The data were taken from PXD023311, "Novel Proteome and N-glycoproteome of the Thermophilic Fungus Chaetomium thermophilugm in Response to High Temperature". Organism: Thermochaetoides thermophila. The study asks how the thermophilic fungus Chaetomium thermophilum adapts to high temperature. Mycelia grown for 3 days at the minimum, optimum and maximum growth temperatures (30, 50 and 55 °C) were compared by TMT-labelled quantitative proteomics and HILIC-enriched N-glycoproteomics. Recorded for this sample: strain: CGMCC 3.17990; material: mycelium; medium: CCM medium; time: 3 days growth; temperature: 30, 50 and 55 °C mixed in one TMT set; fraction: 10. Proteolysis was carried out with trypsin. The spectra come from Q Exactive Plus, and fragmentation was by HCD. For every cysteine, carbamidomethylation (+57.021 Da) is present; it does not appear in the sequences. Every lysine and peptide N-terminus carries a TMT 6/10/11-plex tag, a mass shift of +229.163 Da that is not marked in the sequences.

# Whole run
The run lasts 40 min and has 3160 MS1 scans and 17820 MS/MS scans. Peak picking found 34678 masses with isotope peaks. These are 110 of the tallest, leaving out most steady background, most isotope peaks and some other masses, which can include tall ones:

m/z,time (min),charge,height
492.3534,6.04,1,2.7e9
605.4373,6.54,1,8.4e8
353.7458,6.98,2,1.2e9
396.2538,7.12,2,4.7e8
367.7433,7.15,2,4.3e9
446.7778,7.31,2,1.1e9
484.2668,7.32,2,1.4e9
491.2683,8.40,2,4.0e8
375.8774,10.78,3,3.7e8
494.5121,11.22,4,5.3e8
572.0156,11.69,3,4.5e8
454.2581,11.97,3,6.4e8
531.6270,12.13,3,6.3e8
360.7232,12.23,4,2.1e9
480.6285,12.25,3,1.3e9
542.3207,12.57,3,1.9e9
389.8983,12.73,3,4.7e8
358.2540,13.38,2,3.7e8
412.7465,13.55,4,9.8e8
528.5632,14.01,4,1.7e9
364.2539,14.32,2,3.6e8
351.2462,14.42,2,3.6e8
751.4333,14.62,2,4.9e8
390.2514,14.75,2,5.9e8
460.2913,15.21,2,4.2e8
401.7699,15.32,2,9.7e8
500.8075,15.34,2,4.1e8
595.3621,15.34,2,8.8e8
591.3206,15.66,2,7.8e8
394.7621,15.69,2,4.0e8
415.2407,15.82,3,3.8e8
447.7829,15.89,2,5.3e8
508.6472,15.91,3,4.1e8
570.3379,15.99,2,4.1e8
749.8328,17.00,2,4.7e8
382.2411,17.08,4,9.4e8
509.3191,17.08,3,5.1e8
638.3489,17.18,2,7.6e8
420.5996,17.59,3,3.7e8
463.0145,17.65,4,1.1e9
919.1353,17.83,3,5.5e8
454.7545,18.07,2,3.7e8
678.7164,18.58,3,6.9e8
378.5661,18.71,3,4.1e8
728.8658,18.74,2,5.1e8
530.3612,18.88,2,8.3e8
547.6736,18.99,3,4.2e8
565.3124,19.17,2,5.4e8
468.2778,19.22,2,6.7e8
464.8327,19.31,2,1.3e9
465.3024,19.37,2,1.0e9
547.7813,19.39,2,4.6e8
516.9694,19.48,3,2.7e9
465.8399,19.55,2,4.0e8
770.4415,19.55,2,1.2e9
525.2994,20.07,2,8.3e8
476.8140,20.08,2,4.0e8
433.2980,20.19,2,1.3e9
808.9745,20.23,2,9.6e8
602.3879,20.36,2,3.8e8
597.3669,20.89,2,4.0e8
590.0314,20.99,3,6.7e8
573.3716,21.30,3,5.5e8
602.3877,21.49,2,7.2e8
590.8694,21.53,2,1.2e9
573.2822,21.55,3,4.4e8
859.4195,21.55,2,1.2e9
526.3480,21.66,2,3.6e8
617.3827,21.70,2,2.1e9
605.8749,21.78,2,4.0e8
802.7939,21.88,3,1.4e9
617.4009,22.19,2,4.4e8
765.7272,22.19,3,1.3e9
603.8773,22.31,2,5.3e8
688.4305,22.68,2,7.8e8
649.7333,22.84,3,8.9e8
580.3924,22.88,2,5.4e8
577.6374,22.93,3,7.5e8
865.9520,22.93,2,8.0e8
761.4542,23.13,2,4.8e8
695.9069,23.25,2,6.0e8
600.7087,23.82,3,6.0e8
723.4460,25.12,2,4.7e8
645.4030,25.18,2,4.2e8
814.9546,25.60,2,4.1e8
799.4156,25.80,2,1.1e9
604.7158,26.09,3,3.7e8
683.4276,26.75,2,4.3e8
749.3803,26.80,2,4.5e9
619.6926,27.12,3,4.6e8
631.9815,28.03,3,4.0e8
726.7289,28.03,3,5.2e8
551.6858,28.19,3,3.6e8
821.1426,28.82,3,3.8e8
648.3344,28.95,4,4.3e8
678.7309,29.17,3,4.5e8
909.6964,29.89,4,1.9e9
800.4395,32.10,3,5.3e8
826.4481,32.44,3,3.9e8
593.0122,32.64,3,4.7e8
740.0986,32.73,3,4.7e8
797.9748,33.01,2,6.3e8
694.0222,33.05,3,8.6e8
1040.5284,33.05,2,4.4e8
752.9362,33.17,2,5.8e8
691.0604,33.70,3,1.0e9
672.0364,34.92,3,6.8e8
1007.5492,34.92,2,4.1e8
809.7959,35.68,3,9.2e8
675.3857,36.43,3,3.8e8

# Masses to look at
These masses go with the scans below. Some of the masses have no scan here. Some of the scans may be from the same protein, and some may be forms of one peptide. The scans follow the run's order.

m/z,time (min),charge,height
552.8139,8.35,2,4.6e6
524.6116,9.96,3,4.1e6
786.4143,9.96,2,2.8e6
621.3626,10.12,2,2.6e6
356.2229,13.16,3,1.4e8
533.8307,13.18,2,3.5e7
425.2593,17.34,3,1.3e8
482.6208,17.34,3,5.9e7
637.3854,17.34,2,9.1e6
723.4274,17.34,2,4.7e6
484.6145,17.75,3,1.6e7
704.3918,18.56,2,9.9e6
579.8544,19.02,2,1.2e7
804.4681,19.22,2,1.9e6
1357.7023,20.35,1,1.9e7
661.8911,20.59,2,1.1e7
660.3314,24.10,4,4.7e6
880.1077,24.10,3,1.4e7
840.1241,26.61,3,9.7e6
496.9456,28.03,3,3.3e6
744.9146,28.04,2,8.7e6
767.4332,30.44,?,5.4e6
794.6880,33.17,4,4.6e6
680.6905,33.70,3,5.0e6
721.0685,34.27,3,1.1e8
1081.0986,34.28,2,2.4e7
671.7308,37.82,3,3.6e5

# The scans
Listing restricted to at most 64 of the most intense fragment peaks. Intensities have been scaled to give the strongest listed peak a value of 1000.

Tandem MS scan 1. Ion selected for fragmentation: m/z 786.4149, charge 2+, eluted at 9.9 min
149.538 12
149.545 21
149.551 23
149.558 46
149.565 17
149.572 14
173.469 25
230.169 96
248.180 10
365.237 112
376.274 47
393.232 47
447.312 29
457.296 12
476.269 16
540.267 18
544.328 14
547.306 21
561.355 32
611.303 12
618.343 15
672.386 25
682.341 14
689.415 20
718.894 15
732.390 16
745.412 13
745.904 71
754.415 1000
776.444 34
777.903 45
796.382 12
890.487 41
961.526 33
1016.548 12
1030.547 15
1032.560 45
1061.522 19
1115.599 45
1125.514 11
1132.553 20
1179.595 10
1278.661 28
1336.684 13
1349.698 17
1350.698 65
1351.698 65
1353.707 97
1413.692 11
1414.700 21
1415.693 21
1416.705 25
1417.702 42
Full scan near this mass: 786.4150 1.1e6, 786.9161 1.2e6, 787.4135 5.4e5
Candidates:
  YM[+15.9949]AANSQNAK, probability 0.99
Source protein: S-methyl-5'-thioadenosine phosphorylase (CTHT_0044080, G0S904, Chaetomium thermophilum)
Ions assigned: 230.169 -> intact tag | 365.237 -> a1 | 376.274 -> y1 | 393.232 -> b1 | 447.312 -> y2 | 476.269 -> b2-CH4SO | 540.267 -> b2 | 544.328 -> y3-NH3 | 547.306 -> b3-CH4SO | 561.355 -> y3 | 611.303 -> b3 | 618.343 -> b4-CH4SO | 672.386 -> y4-NH3 | 682.341 -> b4 | 689.415 -> y4 | 732.390 -> b5-CH4SO | 754.415 -> p-CH4SO^2 | 776.444 -> y5 | 777.903 -> p-NH3^2 | 796.382 -> b5 | 890.487 -> y6 | 961.526 -> y7 | 1032.560 -> y8 | 1061.522 -> b8-CH4SO | 1115.599 -> y9-CH4SO | 1125.514 -> b8 | 1132.553 -> b9-CH4SO | 1179.595 -> y9

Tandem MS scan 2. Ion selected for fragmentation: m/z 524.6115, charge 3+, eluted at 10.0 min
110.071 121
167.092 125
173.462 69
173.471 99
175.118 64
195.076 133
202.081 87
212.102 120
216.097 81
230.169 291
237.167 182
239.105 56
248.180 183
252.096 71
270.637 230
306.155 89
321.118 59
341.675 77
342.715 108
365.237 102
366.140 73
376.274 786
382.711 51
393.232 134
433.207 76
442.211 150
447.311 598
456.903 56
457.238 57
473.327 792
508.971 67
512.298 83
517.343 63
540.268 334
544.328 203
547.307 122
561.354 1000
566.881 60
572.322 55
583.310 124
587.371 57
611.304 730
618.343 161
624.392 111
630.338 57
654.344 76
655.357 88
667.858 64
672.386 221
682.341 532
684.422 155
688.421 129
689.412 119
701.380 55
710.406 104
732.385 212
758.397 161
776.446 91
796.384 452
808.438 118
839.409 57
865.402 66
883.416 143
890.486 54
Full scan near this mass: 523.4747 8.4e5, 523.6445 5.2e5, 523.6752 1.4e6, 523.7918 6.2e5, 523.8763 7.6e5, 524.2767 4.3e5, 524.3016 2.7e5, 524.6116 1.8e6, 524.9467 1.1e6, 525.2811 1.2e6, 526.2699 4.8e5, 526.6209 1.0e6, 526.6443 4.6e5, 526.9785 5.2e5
The same neutral mass as scan 1, at another charge and at about the same time. Shared peaks include scan 1's b4, b5, y1, y2, y3, y4, y5 and y6.
Candidates:
  YM[+15.9949]AANSQNAK, probability 0.99
Source protein: S-methyl-5'-thioadenosine phosphorylase (CTHT_0044080, G0S904, Chaetomium thermophilum)
Ions assigned: 202.081 -> NS internal | 216.097 -> SQ internal | 230.169 -> intact tag | 365.237 -> a1 | 376.274 -> y1 | 393.232 -> b1 | 447.311 -> y2 | 540.268 -> b2 | 544.328 -> y3-NH3 | 547.307 -> b3-CH4SO | 561.354 -> y3 | 583.310 -> a3 | 611.304 -> b3 | 618.343 -> b4-CH4SO | 654.344 -> a4 | 672.386 -> y4-NH3 | 682.341 -> b4 | 689.412 -> y4 | 732.385 -> b5-CH4SO | 776.446 -> y5 | 796.384 -> b5 | 865.402 -> b6-H2O | 883.416 -> b6 | 890.486 -> y6

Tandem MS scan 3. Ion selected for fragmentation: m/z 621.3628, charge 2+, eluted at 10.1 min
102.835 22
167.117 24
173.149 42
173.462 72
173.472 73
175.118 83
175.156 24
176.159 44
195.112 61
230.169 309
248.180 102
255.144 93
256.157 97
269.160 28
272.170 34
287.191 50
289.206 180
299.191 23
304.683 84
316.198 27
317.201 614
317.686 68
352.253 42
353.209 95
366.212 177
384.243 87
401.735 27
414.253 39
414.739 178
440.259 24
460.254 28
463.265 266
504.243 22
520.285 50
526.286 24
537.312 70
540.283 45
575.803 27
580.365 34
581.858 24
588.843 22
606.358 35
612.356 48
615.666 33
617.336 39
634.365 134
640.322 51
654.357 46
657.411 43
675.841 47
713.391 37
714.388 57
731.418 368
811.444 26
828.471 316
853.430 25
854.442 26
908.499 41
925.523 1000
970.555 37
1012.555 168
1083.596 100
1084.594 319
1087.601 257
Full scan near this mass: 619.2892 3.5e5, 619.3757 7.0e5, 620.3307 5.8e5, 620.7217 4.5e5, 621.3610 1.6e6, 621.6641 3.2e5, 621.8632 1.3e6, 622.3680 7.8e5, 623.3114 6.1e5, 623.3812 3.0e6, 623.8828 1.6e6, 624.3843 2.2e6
Candidates:
  SPPPPPPAPR, probability 0.99
Source protein: Uncharacterized protein (CTHT_0070030, G0SHH4, Chaetomium thermophilum)
Ions assigned: 167.117 -> PP-CO internal | 175.118 -> y1 | 195.112 -> PP internal | 230.169 -> intact tag | 255.144 -> y2-NH3 | 269.160 -> y5^2 | 272.170 -> y2 | 289.206 -> a1 | 317.201 -> b1 | 317.686 -> y6^2 | 366.212 -> y7^2 | 414.253 -> b2 | 414.739 -> y8^2 | 440.259 -> y4 | 460.254 -> PPPPA internal | 463.265 -> y9^2 | 520.285 -> y5-NH3 | 537.312 -> y5 | 612.356 -> p-H2O^2 | 617.336 -> y6-NH3 | 634.365 -> y6 | 714.388 -> y7-NH3 | 731.418 -> y7 | 811.444 -> y8-NH3 | 828.471 -> y8 | 908.499 -> y9-NH3 | 925.523 -> y9 | 970.555 -> b8

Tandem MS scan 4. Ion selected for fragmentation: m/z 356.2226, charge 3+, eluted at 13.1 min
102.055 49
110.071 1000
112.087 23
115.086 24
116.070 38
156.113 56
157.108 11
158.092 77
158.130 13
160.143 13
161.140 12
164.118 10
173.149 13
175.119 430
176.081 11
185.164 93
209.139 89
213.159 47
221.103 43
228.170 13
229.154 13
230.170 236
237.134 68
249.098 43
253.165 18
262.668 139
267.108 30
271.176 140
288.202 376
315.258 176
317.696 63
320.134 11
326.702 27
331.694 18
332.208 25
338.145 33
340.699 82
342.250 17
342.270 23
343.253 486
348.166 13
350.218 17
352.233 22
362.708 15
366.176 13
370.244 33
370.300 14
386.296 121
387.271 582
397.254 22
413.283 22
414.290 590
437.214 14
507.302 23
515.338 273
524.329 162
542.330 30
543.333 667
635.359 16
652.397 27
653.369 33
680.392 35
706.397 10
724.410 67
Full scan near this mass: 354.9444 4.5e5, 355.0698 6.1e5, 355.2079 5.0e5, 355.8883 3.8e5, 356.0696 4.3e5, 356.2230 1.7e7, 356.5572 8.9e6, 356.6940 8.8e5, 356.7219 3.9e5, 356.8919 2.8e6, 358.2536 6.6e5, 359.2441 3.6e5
Candidates:
  LAEHVLR, probability 0.99
Source protein: Mannose-1-phosphate guanyltransferase (CTHT_0042260, G0SAH0, Chaetomium thermophilum)
Ions assigned: 102.055 -> E immonium | 110.071 -> H immonium | 112.087 -> R-NH3 immonium | 157.108 -> y1-H2O | 158.092 -> y1-NH3 | 175.119 -> y1 | 185.164 -> VL-CO internal | 209.139 -> HV-CO internal | 213.159 -> VL internal | 230.170 -> intact tag | 237.134 -> HV internal | 249.098 -> EH-H2O internal | 262.668 -> y4^2 | 267.108 -> EH internal | 271.176 -> y2-NH3 | 288.202 -> y2 | 315.258 -> a1 | 320.134 -> AEH-H2O internal | 331.694 -> b4-H2O^2 | 338.145 -> AEH internal | 340.699 -> b4^2 | 343.253 -> b1 | 348.166 -> EHV-H2O internal | 350.218 -> p-H2O^3 | 362.708 -> y6^2 | 366.176 -> EHV internal | 370.244 -> y3-NH3 | 386.296 -> a2 | 387.271 -> y3 | 414.290 -> b2 | 437.214 -> AEHV internal | 507.302 -> y4-NH3 | 515.338 -> a3 | 524.329 -> y4 | 543.333 -> b3 | 635.359 -> y5-H2O | 652.397 -> a4 | 653.369 -> y5 | 680.392 -> b4 | 706.397 -> y6-H2O | 724.410 -> y6

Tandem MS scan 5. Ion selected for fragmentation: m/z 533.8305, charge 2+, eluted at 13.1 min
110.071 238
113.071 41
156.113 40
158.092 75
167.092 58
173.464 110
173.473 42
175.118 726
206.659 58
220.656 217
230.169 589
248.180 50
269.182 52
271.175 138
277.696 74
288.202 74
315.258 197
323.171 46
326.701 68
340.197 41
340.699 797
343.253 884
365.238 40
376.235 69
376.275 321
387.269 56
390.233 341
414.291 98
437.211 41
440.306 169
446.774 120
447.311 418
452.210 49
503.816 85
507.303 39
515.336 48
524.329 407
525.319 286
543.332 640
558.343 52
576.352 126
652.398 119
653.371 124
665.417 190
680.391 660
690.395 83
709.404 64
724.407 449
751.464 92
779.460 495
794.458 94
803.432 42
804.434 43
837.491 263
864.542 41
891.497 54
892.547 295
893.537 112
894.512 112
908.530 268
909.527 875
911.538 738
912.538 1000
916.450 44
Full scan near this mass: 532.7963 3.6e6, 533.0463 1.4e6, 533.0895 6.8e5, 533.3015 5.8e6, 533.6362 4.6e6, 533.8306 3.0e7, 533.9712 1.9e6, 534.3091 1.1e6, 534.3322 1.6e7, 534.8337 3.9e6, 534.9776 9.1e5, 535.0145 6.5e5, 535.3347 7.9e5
Same neutral mass as scan 4, in a different charge state and at about the same time. Recurring here: scan 4's b4, b4^2, y1, y2, y3, y4, y5 and y6.
Candidates:
  LAEHVLR, probability 0.99
Source protein: Mannose-1-phosphate guanyltransferase (CTHT_0042260, G0SAH0, Chaetomium thermophilum)
Ions assigned: 110.071 -> H immonium | 158.092 -> y1-NH3 | 175.118 -> y1 | 230.169 -> intact tag | 271.175 -> y2-NH3 | 288.202 -> y2 | 315.258 -> a1 | 340.699 -> b4^2 | 343.253 -> b1 | 387.269 -> y3 | 390.233 -> b5^2 | 414.291 -> b2 | 437.211 -> AEHV internal | 446.774 -> b6^2 | 507.303 -> y4-NH3 | 515.336 -> a3 | 524.329 -> y4 | 525.319 -> p-NH3^2 | 543.332 -> b3 | 652.398 -> a4 | 653.371 -> y5 | 680.391 -> b4 | 724.407 -> y6 | 751.464 -> a5 | 779.460 -> b5 | 864.542 -> a6 | 892.547 -> b6
Probable co-eluting peptide: LPPQENNEAK, charge 3, m/z 533.30; its peaks: 376.275 -> y1 | 440.306 -> b2 | 447.311 -> y2 | 576.352 -> y3 | 665.417 -> b4 | 690.395 -> y4 | 794.458 -> b5 | 804.434 -> y5

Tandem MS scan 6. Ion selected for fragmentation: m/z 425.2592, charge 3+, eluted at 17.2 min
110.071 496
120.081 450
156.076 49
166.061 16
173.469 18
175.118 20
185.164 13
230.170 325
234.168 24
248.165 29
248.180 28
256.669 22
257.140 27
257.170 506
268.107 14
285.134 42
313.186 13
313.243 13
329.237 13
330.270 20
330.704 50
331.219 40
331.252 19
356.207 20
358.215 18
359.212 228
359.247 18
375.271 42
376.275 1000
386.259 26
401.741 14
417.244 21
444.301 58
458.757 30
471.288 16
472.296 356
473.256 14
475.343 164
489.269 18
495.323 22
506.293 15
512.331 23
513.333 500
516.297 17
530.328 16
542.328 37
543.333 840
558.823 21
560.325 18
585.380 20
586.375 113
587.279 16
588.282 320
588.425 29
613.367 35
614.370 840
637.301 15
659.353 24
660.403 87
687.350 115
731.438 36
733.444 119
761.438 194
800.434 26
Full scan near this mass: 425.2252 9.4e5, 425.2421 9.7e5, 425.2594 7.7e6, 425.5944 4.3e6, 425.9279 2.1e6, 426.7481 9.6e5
Candidates:
  ELAAFHK, probability 0.99
Source protein: Mannose-1-phosphate guanyltransferase (CTHT_0042260, G0SAH0, Chaetomium thermophilum)
Ions assigned: 110.071 -> H immonium | 120.081 -> F immonium | 230.170 -> intact tag | 257.140 -> FH-CO internal | 257.170 -> y2^2 | 285.134 -> FH internal | 330.704 -> y3^2 | 331.219 -> a1 | 359.212 -> b1 | 359.247 -> y1-NH3 | 376.275 -> y1 | 401.741 -> y5^2 | 444.301 -> a2 | 472.296 -> b2 | 495.323 -> y2-H2O | 513.333 -> y2 | 543.333 -> b3 | 586.375 -> a4 | 614.370 -> b4 | 660.403 -> y3 | 731.438 -> y4 | 733.444 -> a5 | 761.438 -> b5

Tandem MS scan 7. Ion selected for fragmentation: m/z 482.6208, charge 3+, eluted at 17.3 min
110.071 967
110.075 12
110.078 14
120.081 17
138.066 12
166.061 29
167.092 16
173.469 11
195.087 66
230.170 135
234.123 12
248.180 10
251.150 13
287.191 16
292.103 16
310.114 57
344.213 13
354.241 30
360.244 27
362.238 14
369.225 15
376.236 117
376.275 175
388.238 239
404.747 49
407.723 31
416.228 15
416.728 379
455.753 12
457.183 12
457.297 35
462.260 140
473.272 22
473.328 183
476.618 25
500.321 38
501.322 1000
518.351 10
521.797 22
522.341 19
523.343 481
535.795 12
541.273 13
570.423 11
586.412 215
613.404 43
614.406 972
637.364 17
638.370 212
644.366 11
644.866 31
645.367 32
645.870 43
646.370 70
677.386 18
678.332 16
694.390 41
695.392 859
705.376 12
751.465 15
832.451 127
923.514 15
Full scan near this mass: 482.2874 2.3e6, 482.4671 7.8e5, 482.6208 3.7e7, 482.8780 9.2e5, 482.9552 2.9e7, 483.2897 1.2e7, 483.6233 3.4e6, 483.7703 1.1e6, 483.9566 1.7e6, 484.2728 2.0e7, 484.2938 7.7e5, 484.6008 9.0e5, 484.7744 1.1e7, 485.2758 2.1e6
Candidates:
  GTLIHGDFK, probability 0.99
Source protein: Aminoglycoside phosphotransferase domain-containing protein (CTHT_0003060, G0RZI3, Chaetomium thermophilum)
Ions assigned: 110.071 -> H immonium | 120.081 -> F immonium | 167.092 -> HG-CO internal | 195.087 -> HG internal | 230.170 -> intact tag | 251.150 -> IH internal | 287.191 -> b1 | 310.114 -> HGD internal | 360.244 -> a2 | 376.236 -> b5^2 | 376.275 -> y1 | 388.238 -> b2 | 404.747 -> b6^2 | 407.723 -> y5-H2O^2 | 416.728 -> y5^2 | 457.183 -> HGDF internal | 462.260 -> b7^2 | 473.272 -> y6^2 | 473.328 -> a3 | 476.618 -> p-H2O^3 | 501.322 -> b3 | 523.343 -> y2 | 535.795 -> b8^2 | 586.412 -> a4 | 614.406 -> b4 | 638.370 -> y3 | 677.386 -> y4-H2O | 695.392 -> y4 | 751.465 -> b5 | 832.451 -> y5 | 923.514 -> b7

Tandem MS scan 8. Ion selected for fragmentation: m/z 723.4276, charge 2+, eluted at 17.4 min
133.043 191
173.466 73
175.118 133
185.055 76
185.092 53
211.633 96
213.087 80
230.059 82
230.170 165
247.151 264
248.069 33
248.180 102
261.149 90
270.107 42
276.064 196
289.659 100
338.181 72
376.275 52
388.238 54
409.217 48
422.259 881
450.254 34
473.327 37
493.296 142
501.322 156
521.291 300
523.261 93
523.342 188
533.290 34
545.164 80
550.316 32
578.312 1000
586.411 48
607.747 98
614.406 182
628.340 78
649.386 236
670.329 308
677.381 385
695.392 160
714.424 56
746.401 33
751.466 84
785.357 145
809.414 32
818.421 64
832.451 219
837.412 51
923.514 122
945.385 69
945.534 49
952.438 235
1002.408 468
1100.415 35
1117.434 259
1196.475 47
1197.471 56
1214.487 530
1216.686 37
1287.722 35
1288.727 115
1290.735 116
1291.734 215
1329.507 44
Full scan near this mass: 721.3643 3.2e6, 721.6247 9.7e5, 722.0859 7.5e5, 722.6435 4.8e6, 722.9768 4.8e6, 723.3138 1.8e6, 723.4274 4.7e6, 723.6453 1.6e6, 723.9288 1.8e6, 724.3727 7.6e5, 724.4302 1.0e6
Same neutral mass as scan 7, in a different charge state and at about the same time. Shared peaks include that scan's b3, b4, b5, b7, y1, y2, y4 and y5.
Candidates:
  GTLIHGDFK, probability 0.99
Source protein: Aminoglycoside phosphotransferase domain-containing protein (CTHT_0003060, G0RZI3, Chaetomium thermophilum)
Ions assigned: 230.170 -> intact tag | 376.275 -> y1 | 388.238 -> b2 | 473.327 -> a3 | 501.322 -> b3 | 523.342 -> y2 | 586.411 -> a4 | 614.406 -> b4 | 677.381 -> y4-H2O | 695.392 -> y4 | 714.424 -> p-H2O^2 | 751.466 -> b5 | 832.451 -> y5 | 923.514 -> b7 | 945.534 -> y6

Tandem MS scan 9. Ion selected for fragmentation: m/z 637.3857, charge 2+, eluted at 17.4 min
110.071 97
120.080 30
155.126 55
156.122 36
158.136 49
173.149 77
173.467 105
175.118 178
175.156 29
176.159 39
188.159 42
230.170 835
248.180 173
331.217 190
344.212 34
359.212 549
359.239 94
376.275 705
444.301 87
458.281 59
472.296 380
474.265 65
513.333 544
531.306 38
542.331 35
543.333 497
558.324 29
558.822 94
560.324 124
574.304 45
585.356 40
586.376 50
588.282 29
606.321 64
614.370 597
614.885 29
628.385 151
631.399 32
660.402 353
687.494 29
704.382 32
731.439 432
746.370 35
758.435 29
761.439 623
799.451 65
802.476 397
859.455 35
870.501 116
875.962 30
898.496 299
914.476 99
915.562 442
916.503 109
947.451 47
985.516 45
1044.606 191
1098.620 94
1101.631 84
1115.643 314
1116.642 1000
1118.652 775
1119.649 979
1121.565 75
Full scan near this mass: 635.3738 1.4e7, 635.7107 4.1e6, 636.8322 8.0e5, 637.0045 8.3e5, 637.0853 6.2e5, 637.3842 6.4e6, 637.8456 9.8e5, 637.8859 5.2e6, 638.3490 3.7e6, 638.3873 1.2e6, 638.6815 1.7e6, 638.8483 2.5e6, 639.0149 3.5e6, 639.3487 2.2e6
The same neutral mass as scan 6, in a different charge state and at about the same time. Recurring here: that scan's b2, b3, b4, b5, y1, y2, y3 and y4.
Candidates:
  ELAAFHK, probability 0.99
Source protein: Mannose-1-phosphate guanyltransferase (CTHT_0042260, G0SAH0, Chaetomium thermophilum)
Ions assigned: 110.071 -> H immonium | 120.080 -> F immonium | 230.170 -> intact tag | 331.217 -> a1 | 359.212 -> b1 | 376.275 -> y1 | 444.301 -> a2 | 458.281 -> y6^2 | 472.296 -> b2 | 513.333 -> y2 | 543.333 -> b3 | 586.376 -> a4 | 614.370 -> b4 | 628.385 -> p-H2O^2 | 660.402 -> y3 | 731.439 -> y4 | 761.439 -> b5 | 802.476 -> y5 | 870.501 -> a6 | 898.496 -> b6 | 915.562 -> y6

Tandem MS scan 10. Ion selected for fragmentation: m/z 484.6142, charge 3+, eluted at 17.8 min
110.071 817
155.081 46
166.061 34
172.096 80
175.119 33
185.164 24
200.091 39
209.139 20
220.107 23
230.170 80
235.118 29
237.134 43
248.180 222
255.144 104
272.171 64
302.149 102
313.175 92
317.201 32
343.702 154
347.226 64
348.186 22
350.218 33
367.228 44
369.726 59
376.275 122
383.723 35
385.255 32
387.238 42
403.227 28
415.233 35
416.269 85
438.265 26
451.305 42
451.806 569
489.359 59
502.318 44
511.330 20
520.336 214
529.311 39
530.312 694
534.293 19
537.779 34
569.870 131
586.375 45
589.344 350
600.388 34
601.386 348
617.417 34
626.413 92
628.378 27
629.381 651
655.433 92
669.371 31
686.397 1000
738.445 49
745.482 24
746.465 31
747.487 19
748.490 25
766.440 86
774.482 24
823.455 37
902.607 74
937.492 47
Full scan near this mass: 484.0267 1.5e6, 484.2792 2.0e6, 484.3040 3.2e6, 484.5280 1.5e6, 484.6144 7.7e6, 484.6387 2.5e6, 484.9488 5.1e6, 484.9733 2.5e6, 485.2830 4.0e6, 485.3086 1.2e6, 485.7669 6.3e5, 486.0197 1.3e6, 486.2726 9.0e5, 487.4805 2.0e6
Candidates:
  SVNVHPGFLPR, probability 0.99
Source protein: Aminoglycoside phosphotransferase domain-containing protein (CTHT_0003060, G0RZI3, Chaetomium thermophilum)
Ions assigned: 110.071 -> H immonium | 155.081 -> PG internal | 175.119 -> y1 | 209.139 -> VH-CO internal | 230.170 -> intact tag | 235.118 -> HP internal | 237.134 -> VH internal | 255.144 -> y2-NH3 | 272.171 -> y2 | 302.149 -> PGF internal | 317.201 -> b1 | 343.702 -> y6^2 | 383.723 -> b5^2 | 385.255 -> y3 | 415.233 -> PGFL internal | 416.269 -> b2 | 502.318 -> a3 | 530.312 -> b3 | 534.293 -> b8^2 | 589.344 -> y5 | 601.386 -> a4 | 629.381 -> b4 | 669.371 -> y6-NH3 | 686.397 -> y6 | 738.445 -> a5 | 766.440 -> b5 | 823.455 -> y7

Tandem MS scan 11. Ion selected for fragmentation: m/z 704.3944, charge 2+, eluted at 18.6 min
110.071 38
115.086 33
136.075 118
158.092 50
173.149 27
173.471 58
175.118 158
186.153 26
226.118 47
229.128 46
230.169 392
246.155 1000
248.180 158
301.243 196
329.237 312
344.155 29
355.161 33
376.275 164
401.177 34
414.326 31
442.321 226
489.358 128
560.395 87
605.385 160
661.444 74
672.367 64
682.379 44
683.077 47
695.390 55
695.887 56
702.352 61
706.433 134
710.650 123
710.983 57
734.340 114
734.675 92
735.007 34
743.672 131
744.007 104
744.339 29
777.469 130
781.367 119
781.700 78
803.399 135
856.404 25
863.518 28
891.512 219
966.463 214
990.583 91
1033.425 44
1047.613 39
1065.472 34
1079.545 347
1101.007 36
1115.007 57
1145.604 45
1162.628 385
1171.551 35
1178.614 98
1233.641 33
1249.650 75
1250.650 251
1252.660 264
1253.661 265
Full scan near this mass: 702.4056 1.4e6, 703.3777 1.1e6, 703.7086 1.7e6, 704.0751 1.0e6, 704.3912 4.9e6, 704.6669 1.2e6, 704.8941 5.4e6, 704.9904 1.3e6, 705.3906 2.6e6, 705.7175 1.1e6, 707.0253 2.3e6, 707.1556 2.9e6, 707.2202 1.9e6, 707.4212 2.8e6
Candidates:
  VLYTANVGDAR, probability 0.99
Source protein: Phosphatase 2C-like protein (CTHT_0026620, G0S6L3, Chaetomium thermophilum)
Ions assigned: 136.075 -> Y immonium | 158.092 -> y1-NH3 | 175.118 -> y1 | 229.128 -> y2-NH3 | 230.169 -> intact tag | 246.155 -> y2 | 301.243 -> a1 | 329.237 -> b1 | 344.155 -> y3-NH3 | 401.177 -> y4-NH3 | 414.326 -> a2 | 442.321 -> b2 | 605.385 -> b3 | 695.390 -> p-H2O^2 | 695.887 -> p-H2O^2 isotope | 702.352 -> y7 | 706.433 -> b4 | 777.469 -> b5 | 803.399 -> y8 | 863.518 -> a6 | 891.512 -> b6 | 966.463 -> y9 | 990.583 -> b7 | 1079.545 -> y10 | 1145.604 -> b9-NH3 | 1162.628 -> b9

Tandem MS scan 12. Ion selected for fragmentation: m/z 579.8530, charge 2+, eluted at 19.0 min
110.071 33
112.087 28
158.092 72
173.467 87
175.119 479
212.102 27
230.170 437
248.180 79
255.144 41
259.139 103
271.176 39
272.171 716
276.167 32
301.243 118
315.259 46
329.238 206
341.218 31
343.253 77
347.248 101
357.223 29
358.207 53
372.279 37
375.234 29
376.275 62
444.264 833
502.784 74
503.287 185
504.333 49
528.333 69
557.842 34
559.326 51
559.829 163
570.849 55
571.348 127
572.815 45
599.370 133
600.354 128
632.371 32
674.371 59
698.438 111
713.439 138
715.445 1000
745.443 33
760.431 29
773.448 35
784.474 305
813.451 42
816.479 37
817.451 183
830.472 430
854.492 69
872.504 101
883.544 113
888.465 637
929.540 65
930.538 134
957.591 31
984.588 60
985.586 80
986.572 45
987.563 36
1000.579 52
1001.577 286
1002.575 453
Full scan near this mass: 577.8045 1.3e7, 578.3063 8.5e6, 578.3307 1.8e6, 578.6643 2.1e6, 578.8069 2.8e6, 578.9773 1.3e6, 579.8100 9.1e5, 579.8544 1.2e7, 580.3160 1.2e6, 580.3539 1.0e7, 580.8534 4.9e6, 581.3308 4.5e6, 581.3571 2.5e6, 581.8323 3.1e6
Candidates:
  VN[+0.9840]GVLAVTR, probability 0.99
Source protein: Phosphatase 2C-like protein (CTHT_0026620, G0S6L3, Chaetomium thermophilum)
Ions assigned: 112.087 -> R-NH3 immonium | 158.092 -> y1-NH3 | 175.119 -> y1 | 230.170 -> intact tag | 259.139 -> y2-NH3 | 271.176 -> y5-H2O^2 | 276.167 -> y2 | 301.243 -> a1 | 329.238 -> b1 | 341.218 -> GVLA internal | 357.223 -> y3-H2O | 358.207 -> y3-NH3 | 375.234 -> y3 | 444.264 -> b2 | 570.849 -> p-H2O^2 | 600.354 -> b4 | 713.439 -> b5 | 715.445 -> y7 | 784.474 -> b6 | 813.451 -> y8-NH3 | 830.472 -> y8 | 883.544 -> b7 | 984.588 -> b8

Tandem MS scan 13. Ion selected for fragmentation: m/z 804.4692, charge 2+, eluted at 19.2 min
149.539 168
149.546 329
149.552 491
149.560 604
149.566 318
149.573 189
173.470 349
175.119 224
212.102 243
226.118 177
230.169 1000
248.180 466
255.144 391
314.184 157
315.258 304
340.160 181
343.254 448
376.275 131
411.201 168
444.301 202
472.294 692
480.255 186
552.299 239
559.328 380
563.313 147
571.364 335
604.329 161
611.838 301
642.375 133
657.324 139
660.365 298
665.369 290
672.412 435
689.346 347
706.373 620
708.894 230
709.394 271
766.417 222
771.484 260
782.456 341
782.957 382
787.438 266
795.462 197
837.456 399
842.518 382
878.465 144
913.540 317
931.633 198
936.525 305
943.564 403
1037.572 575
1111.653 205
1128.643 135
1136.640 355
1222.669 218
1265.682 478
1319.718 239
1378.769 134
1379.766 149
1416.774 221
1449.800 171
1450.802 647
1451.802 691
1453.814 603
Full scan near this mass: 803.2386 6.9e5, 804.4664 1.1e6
Candidates:
  LEVTVATPAPQPR, probability 0.99
Source protein: Histone deacetylase-like protein (CTHT_0038040, G0S896, Chaetomium thermophilum)
Ions assigned: 175.119 -> y1 | 230.169 -> intact tag | 255.144 -> y2-NH3 | 315.258 -> a1 | 343.254 -> b1 | 444.301 -> a2 | 472.294 -> b2 | 480.255 -> y4-NH3 | 571.364 -> b3 | 665.369 -> y6 | 672.412 -> b4 | 766.417 -> y7 | 771.484 -> b5 | 795.462 -> p-H2O^2 | 837.456 -> y8 | 842.518 -> b6 | 936.525 -> y9 | 943.564 -> b7 | 1037.572 -> y10 | 1111.653 -> b9 | 1136.640 -> y11 | 1265.682 -> y12

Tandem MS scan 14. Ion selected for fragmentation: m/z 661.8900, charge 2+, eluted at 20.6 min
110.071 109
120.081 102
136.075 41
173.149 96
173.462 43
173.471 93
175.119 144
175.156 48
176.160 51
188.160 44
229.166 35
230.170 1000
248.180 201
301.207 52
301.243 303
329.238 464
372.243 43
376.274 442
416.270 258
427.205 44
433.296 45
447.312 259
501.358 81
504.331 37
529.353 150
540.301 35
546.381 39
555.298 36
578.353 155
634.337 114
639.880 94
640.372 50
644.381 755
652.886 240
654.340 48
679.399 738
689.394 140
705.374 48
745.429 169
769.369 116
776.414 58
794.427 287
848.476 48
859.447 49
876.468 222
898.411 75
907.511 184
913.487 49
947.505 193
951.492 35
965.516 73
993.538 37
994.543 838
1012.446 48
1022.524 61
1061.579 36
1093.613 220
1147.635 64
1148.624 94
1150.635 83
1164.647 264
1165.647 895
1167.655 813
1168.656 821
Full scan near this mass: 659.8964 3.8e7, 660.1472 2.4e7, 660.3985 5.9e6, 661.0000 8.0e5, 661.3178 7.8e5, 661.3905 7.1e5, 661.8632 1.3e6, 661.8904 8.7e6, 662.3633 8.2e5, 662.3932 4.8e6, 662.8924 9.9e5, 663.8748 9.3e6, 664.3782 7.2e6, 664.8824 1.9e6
Candidates:
  VSLDTMAK, probability 0.99
Source protein: COP9 signalosome complex subunit 1 (CTHT_0024380, G0S5D1, Chaetomium thermophilum)
Ions assigned: 230.170 -> intact tag | 301.243 -> a1 | 329.238 -> b1 | 376.274 -> y1 | 416.270 -> b2 | 447.312 -> y2 | 501.358 -> a3 | 529.353 -> b3 | 578.353 -> y3 | 644.381 -> b4 | 652.886 -> p-H2O^2 | 679.399 -> y4 | 745.429 -> b5 | 776.414 -> y5-H2O | 794.427 -> y5 | 848.476 -> a6 | 876.468 -> b6 | 907.511 -> y6 | 947.505 -> b7 | 994.543 -> y7
Probable co-eluting peptide: AAFDAATLASR, charge 2, m/z 661.86; its peaks: 175.119 -> y1 | 372.243 -> b2 | 634.337 -> b4 | 689.394 -> y7 | 705.374 -> b5 | 951.492 -> y9 | 1022.524 -> y10 | 1061.579 -> b9

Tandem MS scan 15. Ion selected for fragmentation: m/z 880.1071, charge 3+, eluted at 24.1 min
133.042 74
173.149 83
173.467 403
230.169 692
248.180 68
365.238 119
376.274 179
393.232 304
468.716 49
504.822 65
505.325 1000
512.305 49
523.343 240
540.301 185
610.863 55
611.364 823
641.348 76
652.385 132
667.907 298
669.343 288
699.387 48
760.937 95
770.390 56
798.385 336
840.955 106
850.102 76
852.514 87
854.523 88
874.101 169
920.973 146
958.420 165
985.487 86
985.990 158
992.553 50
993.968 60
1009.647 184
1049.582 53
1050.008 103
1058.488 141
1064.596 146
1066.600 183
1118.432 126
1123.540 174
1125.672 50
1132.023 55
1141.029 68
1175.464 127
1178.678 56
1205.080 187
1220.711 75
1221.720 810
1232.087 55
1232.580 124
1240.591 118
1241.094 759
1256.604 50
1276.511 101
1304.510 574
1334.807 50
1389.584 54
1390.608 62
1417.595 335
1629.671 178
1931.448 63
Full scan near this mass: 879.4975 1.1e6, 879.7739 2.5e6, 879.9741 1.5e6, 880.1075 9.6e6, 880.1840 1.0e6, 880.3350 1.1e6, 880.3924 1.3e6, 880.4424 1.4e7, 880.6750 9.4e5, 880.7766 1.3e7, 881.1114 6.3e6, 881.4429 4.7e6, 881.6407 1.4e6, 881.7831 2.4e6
Candidates:
  YFEECCGEIPDKEFK, probability 0.99
Source protein: Serine hydrolase-like protein (CTHT_0028350, G0S7J3, Chaetomium thermophilum)
Ions assigned: 133.042 -> C(cam) immonium | 230.169 -> intact tag | 365.238 -> a1 | 376.274 -> y1 | 393.232 -> b1 | 505.325 -> y4^2 | 512.305 -> a2 | 523.343 -> y2 | 540.301 -> b2 | 611.364 -> y6^2 | 641.348 -> a3 | 652.385 -> y3 | 667.907 -> y7^2 | 669.343 -> b3 | 699.387 -> PDKE internal | 760.937 -> y9^2 | 770.390 -> a4 | 798.385 -> b4 | 840.955 -> y10^2 | 874.101 -> p-H2O^3 | 920.973 -> y11^2 | 958.420 -> b5 | 985.487 -> y12^2 | 985.990 -> y12^2 isotope | 993.968 -> b12^2 | 1009.647 -> y4 | 1050.008 -> y13^2 | 1058.488 -> b13^2 | 1123.540 -> y14^2 | 1132.023 -> b14^2 | 1175.464 -> b7 | 1221.720 -> y6 | 1276.511 -> a8 | 1304.510 -> b8 | 1334.807 -> y7 | 1417.595 -> b9 | 1629.671 -> b11

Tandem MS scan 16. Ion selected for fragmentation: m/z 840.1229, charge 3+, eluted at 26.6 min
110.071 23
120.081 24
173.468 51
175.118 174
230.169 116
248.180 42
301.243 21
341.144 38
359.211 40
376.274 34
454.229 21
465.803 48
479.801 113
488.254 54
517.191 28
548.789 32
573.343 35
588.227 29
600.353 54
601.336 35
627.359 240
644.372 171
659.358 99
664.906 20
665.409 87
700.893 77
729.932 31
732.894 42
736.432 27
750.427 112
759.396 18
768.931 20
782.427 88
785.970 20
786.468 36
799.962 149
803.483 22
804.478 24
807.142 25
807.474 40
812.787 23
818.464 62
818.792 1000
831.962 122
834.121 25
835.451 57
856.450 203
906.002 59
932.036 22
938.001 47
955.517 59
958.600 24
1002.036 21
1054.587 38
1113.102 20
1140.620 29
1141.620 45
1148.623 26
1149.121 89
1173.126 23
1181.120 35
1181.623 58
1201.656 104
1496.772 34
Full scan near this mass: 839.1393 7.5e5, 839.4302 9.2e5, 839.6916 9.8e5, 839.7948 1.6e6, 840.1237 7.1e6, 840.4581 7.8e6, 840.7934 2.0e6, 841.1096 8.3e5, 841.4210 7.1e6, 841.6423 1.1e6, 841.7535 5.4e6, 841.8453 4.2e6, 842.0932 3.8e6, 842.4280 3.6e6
Candidates:
  EEIKPM[+15.9949]DFVVPDQIIDR, probability 0.99
Source protein: S-methyl-5'-thioadenosine phosphorylase (CTHT_0044080, G0S904, Chaetomium thermophilum)
Ions assigned: 120.081 -> F immonium | 175.118 -> y1 | 230.169 -> intact tag | 341.144 -> PDQ internal | 359.211 -> b1 | 454.229 -> PDQI internal | 479.801 -> b4^2 | 488.254 -> b2 | 573.343 -> a3 | 601.336 -> b3 | 644.372 -> y5 | 659.358 -> b7^2 | 732.894 -> b8^2 | 759.396 -> y6 | 782.427 -> b9^2 | 818.792 -> p-CH4SO^3 | 831.962 -> b10^2 | 834.121 -> p-H2O^3 | 856.450 -> y7 | 938.001 -> b12^2 | 955.517 -> y8 | 958.600 -> b4 | 1002.036 -> b13^2 | 1054.587 -> y9 | 1201.656 -> y10 | 1496.772 -> y13-CH4SO

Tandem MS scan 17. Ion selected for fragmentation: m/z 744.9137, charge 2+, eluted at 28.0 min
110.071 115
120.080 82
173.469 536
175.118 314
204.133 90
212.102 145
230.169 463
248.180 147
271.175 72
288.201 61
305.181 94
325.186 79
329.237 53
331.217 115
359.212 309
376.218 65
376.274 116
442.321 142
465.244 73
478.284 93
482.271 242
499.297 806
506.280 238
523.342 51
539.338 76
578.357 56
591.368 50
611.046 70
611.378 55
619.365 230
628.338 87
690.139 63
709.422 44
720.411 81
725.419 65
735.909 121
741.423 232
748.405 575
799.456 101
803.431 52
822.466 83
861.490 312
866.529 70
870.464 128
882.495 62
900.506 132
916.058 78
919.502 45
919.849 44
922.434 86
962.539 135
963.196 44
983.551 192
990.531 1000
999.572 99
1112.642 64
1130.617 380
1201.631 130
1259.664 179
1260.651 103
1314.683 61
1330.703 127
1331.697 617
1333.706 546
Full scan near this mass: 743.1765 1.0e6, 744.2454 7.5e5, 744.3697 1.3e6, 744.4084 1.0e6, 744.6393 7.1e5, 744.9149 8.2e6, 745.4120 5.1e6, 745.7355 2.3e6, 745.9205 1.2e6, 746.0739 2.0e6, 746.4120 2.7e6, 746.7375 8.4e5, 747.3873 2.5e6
Candidates:
  EFLELEPNIR, probability 0.99
Source protein: COP9 signalosome complex subunit 1 (CTHT_0024380, G0S5D1, Chaetomium thermophilum)
Ions assigned: 120.080 -> F immonium | 175.118 -> y1 | 212.102 -> PN internal | 230.169 -> intact tag | 271.175 -> y2-NH3 | 288.201 -> y2 | 325.186 -> PNI internal | 331.217 -> a1 | 359.212 -> b1 | 478.284 -> a2 | 482.271 -> y4-NH3 | 499.297 -> y4 | 506.280 -> b2 | 591.368 -> a3 | 619.365 -> b3 | 628.338 -> y5 | 720.411 -> a4 | 735.909 -> p-H2O^2 | 741.423 -> y6 | 748.405 -> b4 | 861.490 -> b5 | 870.464 -> y7 | 962.539 -> a6 | 983.551 -> y8 | 990.531 -> b6 | 1130.617 -> y9 | 1201.631 -> b8

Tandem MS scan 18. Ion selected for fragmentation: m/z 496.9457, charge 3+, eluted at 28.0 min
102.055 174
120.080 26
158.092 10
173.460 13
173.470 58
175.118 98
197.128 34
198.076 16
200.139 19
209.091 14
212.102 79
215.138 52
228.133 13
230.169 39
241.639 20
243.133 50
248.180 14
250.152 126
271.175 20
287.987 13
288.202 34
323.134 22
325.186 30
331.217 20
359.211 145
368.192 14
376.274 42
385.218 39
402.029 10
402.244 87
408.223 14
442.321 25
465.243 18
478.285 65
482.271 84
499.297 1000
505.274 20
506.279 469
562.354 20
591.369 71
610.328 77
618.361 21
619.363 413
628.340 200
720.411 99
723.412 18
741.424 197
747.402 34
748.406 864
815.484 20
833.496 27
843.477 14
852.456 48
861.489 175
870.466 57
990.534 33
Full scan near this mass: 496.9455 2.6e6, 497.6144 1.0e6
Same neutral mass as scan 17, in a different charge state and at about the same time. Shared peaks include that scan's b5, b6, y1, y2, y4, y5, y6 and y7.
Candidates:
  EFLELEPNIR, probability 0.99
Source protein: COP9 signalosome complex subunit 1 (CTHT_0024380, G0S5D1, Chaetomium thermophilum)
Ions assigned: 102.055 -> E immonium | 120.080 -> F immonium | 158.092 -> y1-NH3 | 175.118 -> y1 | 200.139 -> NI-CO internal | 212.102 -> PN internal | 215.138 -> LE-CO internal | 228.133 -> NI internal | 230.169 -> intact tag | 241.639 -> y4-NH3^2 | 243.133 -> LE internal | 250.152 -> y4^2 | 271.175 -> y2-NH3 | 288.202 -> y2 | 325.186 -> PNI internal | 331.217 -> a1 | 359.211 -> b1 | 385.218 -> y3-NH3 | 402.244 -> y3 | 478.285 -> a2 | 482.271 -> y4-NH3 | 499.297 -> y4 | 506.279 -> b2 | 591.369 -> a3 | 610.328 -> y5-H2O | 619.363 -> b3 | 628.340 -> y5 | 720.411 -> a4 | 723.412 -> y6-H2O | 741.424 -> y6 | 748.406 -> b4 | 833.496 -> a5 | 843.477 -> b5-H2O | 852.456 -> y7-H2O | 861.489 -> b5 | 870.466 -> y7 | 990.534 -> b6

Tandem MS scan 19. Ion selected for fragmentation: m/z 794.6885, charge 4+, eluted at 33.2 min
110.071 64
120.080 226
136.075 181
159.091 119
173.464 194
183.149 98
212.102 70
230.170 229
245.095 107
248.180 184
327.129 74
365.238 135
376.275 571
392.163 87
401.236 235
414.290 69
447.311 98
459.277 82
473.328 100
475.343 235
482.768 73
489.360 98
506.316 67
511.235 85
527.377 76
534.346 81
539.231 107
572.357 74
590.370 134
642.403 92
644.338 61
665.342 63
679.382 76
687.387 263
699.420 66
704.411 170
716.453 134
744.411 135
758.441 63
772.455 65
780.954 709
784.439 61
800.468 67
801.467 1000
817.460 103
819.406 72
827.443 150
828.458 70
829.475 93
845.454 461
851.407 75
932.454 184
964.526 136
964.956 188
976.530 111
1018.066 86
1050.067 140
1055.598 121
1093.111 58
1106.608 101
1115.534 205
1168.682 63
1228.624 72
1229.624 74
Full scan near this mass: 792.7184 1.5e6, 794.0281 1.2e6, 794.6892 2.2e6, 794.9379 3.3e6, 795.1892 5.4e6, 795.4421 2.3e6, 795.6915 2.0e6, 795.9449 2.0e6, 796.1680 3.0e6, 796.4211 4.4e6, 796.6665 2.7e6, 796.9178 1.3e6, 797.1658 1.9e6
Candidates: no confident match

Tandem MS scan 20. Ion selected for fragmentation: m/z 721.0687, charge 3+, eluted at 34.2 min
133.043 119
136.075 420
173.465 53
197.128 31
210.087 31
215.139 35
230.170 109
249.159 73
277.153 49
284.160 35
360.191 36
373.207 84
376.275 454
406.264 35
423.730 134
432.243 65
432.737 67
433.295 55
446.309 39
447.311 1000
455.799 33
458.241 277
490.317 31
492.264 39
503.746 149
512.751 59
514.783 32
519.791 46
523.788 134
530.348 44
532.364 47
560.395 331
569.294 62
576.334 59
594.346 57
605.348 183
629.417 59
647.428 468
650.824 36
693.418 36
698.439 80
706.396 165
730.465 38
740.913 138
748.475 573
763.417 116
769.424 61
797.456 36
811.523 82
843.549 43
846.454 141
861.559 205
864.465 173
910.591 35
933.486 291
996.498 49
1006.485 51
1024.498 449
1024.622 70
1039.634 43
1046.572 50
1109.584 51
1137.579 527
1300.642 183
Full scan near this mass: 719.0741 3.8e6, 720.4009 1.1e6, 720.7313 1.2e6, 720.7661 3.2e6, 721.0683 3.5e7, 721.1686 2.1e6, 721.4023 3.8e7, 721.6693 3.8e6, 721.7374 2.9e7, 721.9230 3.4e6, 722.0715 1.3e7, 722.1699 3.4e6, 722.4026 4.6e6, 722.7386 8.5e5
Candidates:
  DFLTGTCLYLTSLAK, probability 0.99
Source protein: Mannose-1-phosphate guanyltransferase (CTHT_0042260, G0SAH0, Chaetomium thermophilum)
Ions assigned: 133.043 -> C(cam) immonium | 136.075 -> Y immonium | 197.128 -> LT-H2O internal | 215.139 -> LT internal | 230.170 -> intact tag | 249.159 -> LY-CO internal | 277.153 -> LY internal | 373.207 -> LTGT internal | 376.275 -> y1 | 447.311 -> y2 | 492.264 -> b2 | 560.395 -> y3 | 605.348 -> b3 | 629.417 -> y4-H2O | 647.428 -> y4 | 706.396 -> b4 | 730.465 -> y5-H2O | 748.475 -> y5 | 763.417 -> b5 | 843.549 -> y6-H2O | 846.454 -> b6-H2O | 861.559 -> y6 | 864.465 -> b6 | 996.498 -> a7 | 1006.485 -> b7-H2O | 1024.498 -> b7 | 1024.622 -> y7 | 1109.584 -> a8 | 1137.579 -> b8 | 1300.642 -> b9
Probable co-eluting peptide: VIAGQLVEVESLVAM[+15.9949]K, charge 3, m/z 720.76; its peaks: 594.346 -> y3 | 693.418 -> y4 | 698.439 -> b5 | 811.523 -> b6 | 910.591 -> b7 | 1039.634 -> b8

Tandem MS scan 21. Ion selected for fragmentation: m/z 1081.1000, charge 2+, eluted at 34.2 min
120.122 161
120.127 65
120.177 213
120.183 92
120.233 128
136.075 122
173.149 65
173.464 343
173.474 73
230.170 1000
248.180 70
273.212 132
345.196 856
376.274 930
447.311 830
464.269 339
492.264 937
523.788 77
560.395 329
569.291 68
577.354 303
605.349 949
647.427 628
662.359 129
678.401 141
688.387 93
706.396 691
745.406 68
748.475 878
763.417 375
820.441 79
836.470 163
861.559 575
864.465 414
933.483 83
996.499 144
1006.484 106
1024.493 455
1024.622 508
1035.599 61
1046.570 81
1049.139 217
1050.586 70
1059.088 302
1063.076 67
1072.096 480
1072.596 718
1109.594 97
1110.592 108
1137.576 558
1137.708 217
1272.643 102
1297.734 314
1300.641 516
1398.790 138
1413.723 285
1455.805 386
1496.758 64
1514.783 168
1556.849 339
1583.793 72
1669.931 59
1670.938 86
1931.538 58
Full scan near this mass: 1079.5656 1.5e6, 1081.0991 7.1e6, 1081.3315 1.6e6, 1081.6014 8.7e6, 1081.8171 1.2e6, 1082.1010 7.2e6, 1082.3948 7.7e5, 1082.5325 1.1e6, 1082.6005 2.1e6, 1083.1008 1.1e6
Same neutral mass as scan 20, in a different charge state and at about the same time. Shared peaks include that scan's b9, y1, y2, y3, y4, y5, y6 and y7.
Candidates:
  DFLTGTCLYLTSLAK, probability 0.99
Source protein: Mannose-1-phosphate guanyltransferase (CTHT_0042260, G0SAH0, Chaetomium thermophilum)
Ions assigned: 136.075 -> Y immonium | 230.170 -> intact tag | 345.196 -> b1 | 376.274 -> y1 | 447.311 -> y2 | 464.269 -> a2 | 492.264 -> b2 | 560.395 -> y3 | 577.354 -> a3 | 605.349 -> b3 | 647.427 -> y4 | 678.401 -> a4 | 688.387 -> b4-H2O | 706.396 -> b4 | 745.406 -> b5-H2O | 748.475 -> y5 | 763.417 -> b5 | 836.470 -> a6 | 861.559 -> y6 | 864.465 -> b6 | 996.499 -> a7 | 1006.484 -> b7-H2O | 1024.493 -> b7 | 1024.622 -> y7 | 1072.096 -> p-H2O^2 | 1072.596 -> p-NH3^2 | 1137.576 -> b8 | 1137.708 -> y8 | 1272.643 -> a9 | 1297.734 -> y9 | 1300.641 -> b9 | 1398.790 -> y10 | 1413.723 -> b10 | 1455.805 -> y11 | 1496.758 -> b11-H2O | 1514.783 -> b11 | 1556.849 -> y12 | 1583.793 -> b12-H2O | 1669.931 -> y13 | 1670.938 -> y13 isotope

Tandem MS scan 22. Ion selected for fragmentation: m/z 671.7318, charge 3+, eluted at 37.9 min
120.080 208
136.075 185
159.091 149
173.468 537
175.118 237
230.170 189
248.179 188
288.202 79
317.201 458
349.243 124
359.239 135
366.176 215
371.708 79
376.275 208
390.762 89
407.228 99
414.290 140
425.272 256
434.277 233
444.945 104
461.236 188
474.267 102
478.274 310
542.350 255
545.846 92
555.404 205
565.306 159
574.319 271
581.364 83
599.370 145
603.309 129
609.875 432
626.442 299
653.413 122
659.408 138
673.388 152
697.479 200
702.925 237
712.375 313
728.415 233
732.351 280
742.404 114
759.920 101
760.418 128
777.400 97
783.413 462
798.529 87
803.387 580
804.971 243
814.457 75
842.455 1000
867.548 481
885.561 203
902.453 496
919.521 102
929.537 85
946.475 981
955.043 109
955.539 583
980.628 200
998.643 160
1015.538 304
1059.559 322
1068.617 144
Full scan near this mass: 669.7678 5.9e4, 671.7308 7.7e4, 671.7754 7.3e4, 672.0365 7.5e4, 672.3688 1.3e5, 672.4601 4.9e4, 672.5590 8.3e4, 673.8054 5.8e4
Candidates:
  LLVAATSLLVAEEDALR, probability 0.99
Source protein: 1-phosphatidylinositol 4-kinase (CTHT_0010250, G0S0J6, Chaetomium thermophilum)
Ions assigned: 175.118 -> y1 | 230.170 -> intact tag | 288.202 -> y2 | 359.239 -> y3 | 474.267 -> y4 | 555.404 -> b3 | 603.309 -> y5 | 626.442 -> b4 | 697.479 -> b5 | 732.351 -> y6 | 798.529 -> b6 | 803.387 -> y7 | 867.548 -> b7-H2O | 885.561 -> b7 | 902.453 -> y8 | 980.628 -> b8-H2O | 998.643 -> b8 | 1015.538 -> y9
Probable co-eluting peptide: AIQGENIIYAFSGFVR, charge 3, m/z 672.04; its peaks: 414.290 -> b2 | 478.274 -> y4 | 542.350 -> b3 | 565.306 -> y5 | 599.370 -> b4 | 712.375 -> y6 | 728.415 -> b5 | 783.413 -> y7 | 842.455 -> b6 | 946.475 -> y8 | 955.539 -> b7 | 1059.559 -> y9 | 1068.617 -> b8

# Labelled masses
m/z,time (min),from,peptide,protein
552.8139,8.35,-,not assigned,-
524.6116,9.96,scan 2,YM[+15.9949]AANSQNAK,S-methyl-5'-thioadenosine phosphorylase (G0S904)
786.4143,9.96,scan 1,YM[+15.9949]AANSQNAK,S-methyl-5'-thioadenosine phosphorylase (G0S904)
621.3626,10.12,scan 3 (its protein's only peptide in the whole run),SPPPPPPAPR,Uncharacterized protein (G0SHH4) (rests on one peptide)
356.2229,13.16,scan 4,LAEHVLR,Mannose-1-phosphate guanyltransferase (G0SAH0)
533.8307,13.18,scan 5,LAEHVLR,Mannose-1-phosphate guanyltransferase (G0SAH0)
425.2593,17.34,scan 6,ELAAFHK,Mannose-1-phosphate guanyltransferase (G0SAH0)
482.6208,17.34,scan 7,GTLIHGDFK,Aminoglycoside phosphotransferase domain-containing protein (G0RZI3)
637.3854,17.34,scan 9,ELAAFHK,Mannose-1-phosphate guanyltransferase (G0SAH0)
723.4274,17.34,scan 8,GTLIHGDFK,Aminoglycoside phosphotransferase domain-containing protein (G0RZI3)
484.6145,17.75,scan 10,SVNVHPGFLPR,Aminoglycoside phosphotransferase domain-containing protein (G0RZI3)
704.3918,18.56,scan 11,VLYTANVGDAR,Phosphatase 2C-like protein (G0S6L3)
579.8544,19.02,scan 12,VN[+0.9840]GVLAVTR,Phosphatase 2C-like protein (G0S6L3)
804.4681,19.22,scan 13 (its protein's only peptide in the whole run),LEVTVATPAPQPR,Histone deacetylase-like protein (G0S896) (rests on one peptide)
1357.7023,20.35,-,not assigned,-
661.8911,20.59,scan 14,VSLDTMAK,COP9 signalosome complex subunit 1 (G0S5D1)
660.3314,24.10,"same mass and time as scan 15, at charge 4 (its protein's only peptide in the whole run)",YFEECCGEIPDKEFK,Serine hydrolase-like protein (G0S7J3) (rests on one peptide)
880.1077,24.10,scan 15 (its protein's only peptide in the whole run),YFEECCGEIPDKEFK,Serine hydrolase-like protein (G0S7J3) (rests on one peptide)
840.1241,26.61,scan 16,EEIKPM[+15.9949]DFVVPDQIIDR,S-methyl-5'-thioadenosine phosphorylase (G0S904)
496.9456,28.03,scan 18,EFLELEPNIR,COP9 signalosome complex subunit 1 (G0S5D1)
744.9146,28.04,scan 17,EFLELEPNIR,COP9 signalosome complex subunit 1 (G0S5D1)
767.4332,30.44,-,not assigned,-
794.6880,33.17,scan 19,not assigned,-
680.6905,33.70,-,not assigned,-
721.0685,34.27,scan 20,DFLTGTCLYLTSLAK,Mannose-1-phosphate guanyltransferase (G0SAH0)
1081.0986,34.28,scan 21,DFLTGTCLYLTSLAK,Mannose-1-phosphate guanyltransferase (G0SAH0)
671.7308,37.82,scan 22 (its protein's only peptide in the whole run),LLVAATSLLVAEEDALR,1-phosphatidylinositol 4-kinase (G0S0J6) (rests on one peptide)

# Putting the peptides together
- Scans 1, 2 and 16: 2 peptides of S-methyl-5'-thioadenosine phosphorylase (CTHT_0044080, G0S904, Chaetomium thermophilum). These scans cover residues 103-119 and 240-249 of its 308 residues.
- Scans 4, 5, 6, 9, 20 and 21: 3 peptides of Mannose-1-phosphate guanyltransferase (CTHT_0042260, G0SAH0, Chaetomium thermophilum). These scans cover residues 92-98, 119-125 and 225-239 of its 364 residues.
- Scans 7, 8 and 10: 2 peptides of Aminoglycoside phosphotransferase domain-containing protein (CTHT_0003060, G0RZI3, Chaetomium thermophilum). These scans cover residues 213-221 and 269-279 of its 406 residues.
- Scans 11 and 12: 2 peptides of Phosphatase 2C-like protein (CTHT_0026620, G0S6L3, Chaetomium thermophilum). These scans cover residues 304-314 and 353-361 of its 573 residues.
- Scans 14, 17 and 18: 2 peptides of COP9 signalosome complex subunit 1 (CTHT_0024380, G0S5D1, Chaetomium thermophilum). These scans cover residues 281-290 and 347-354 of its 458 residues.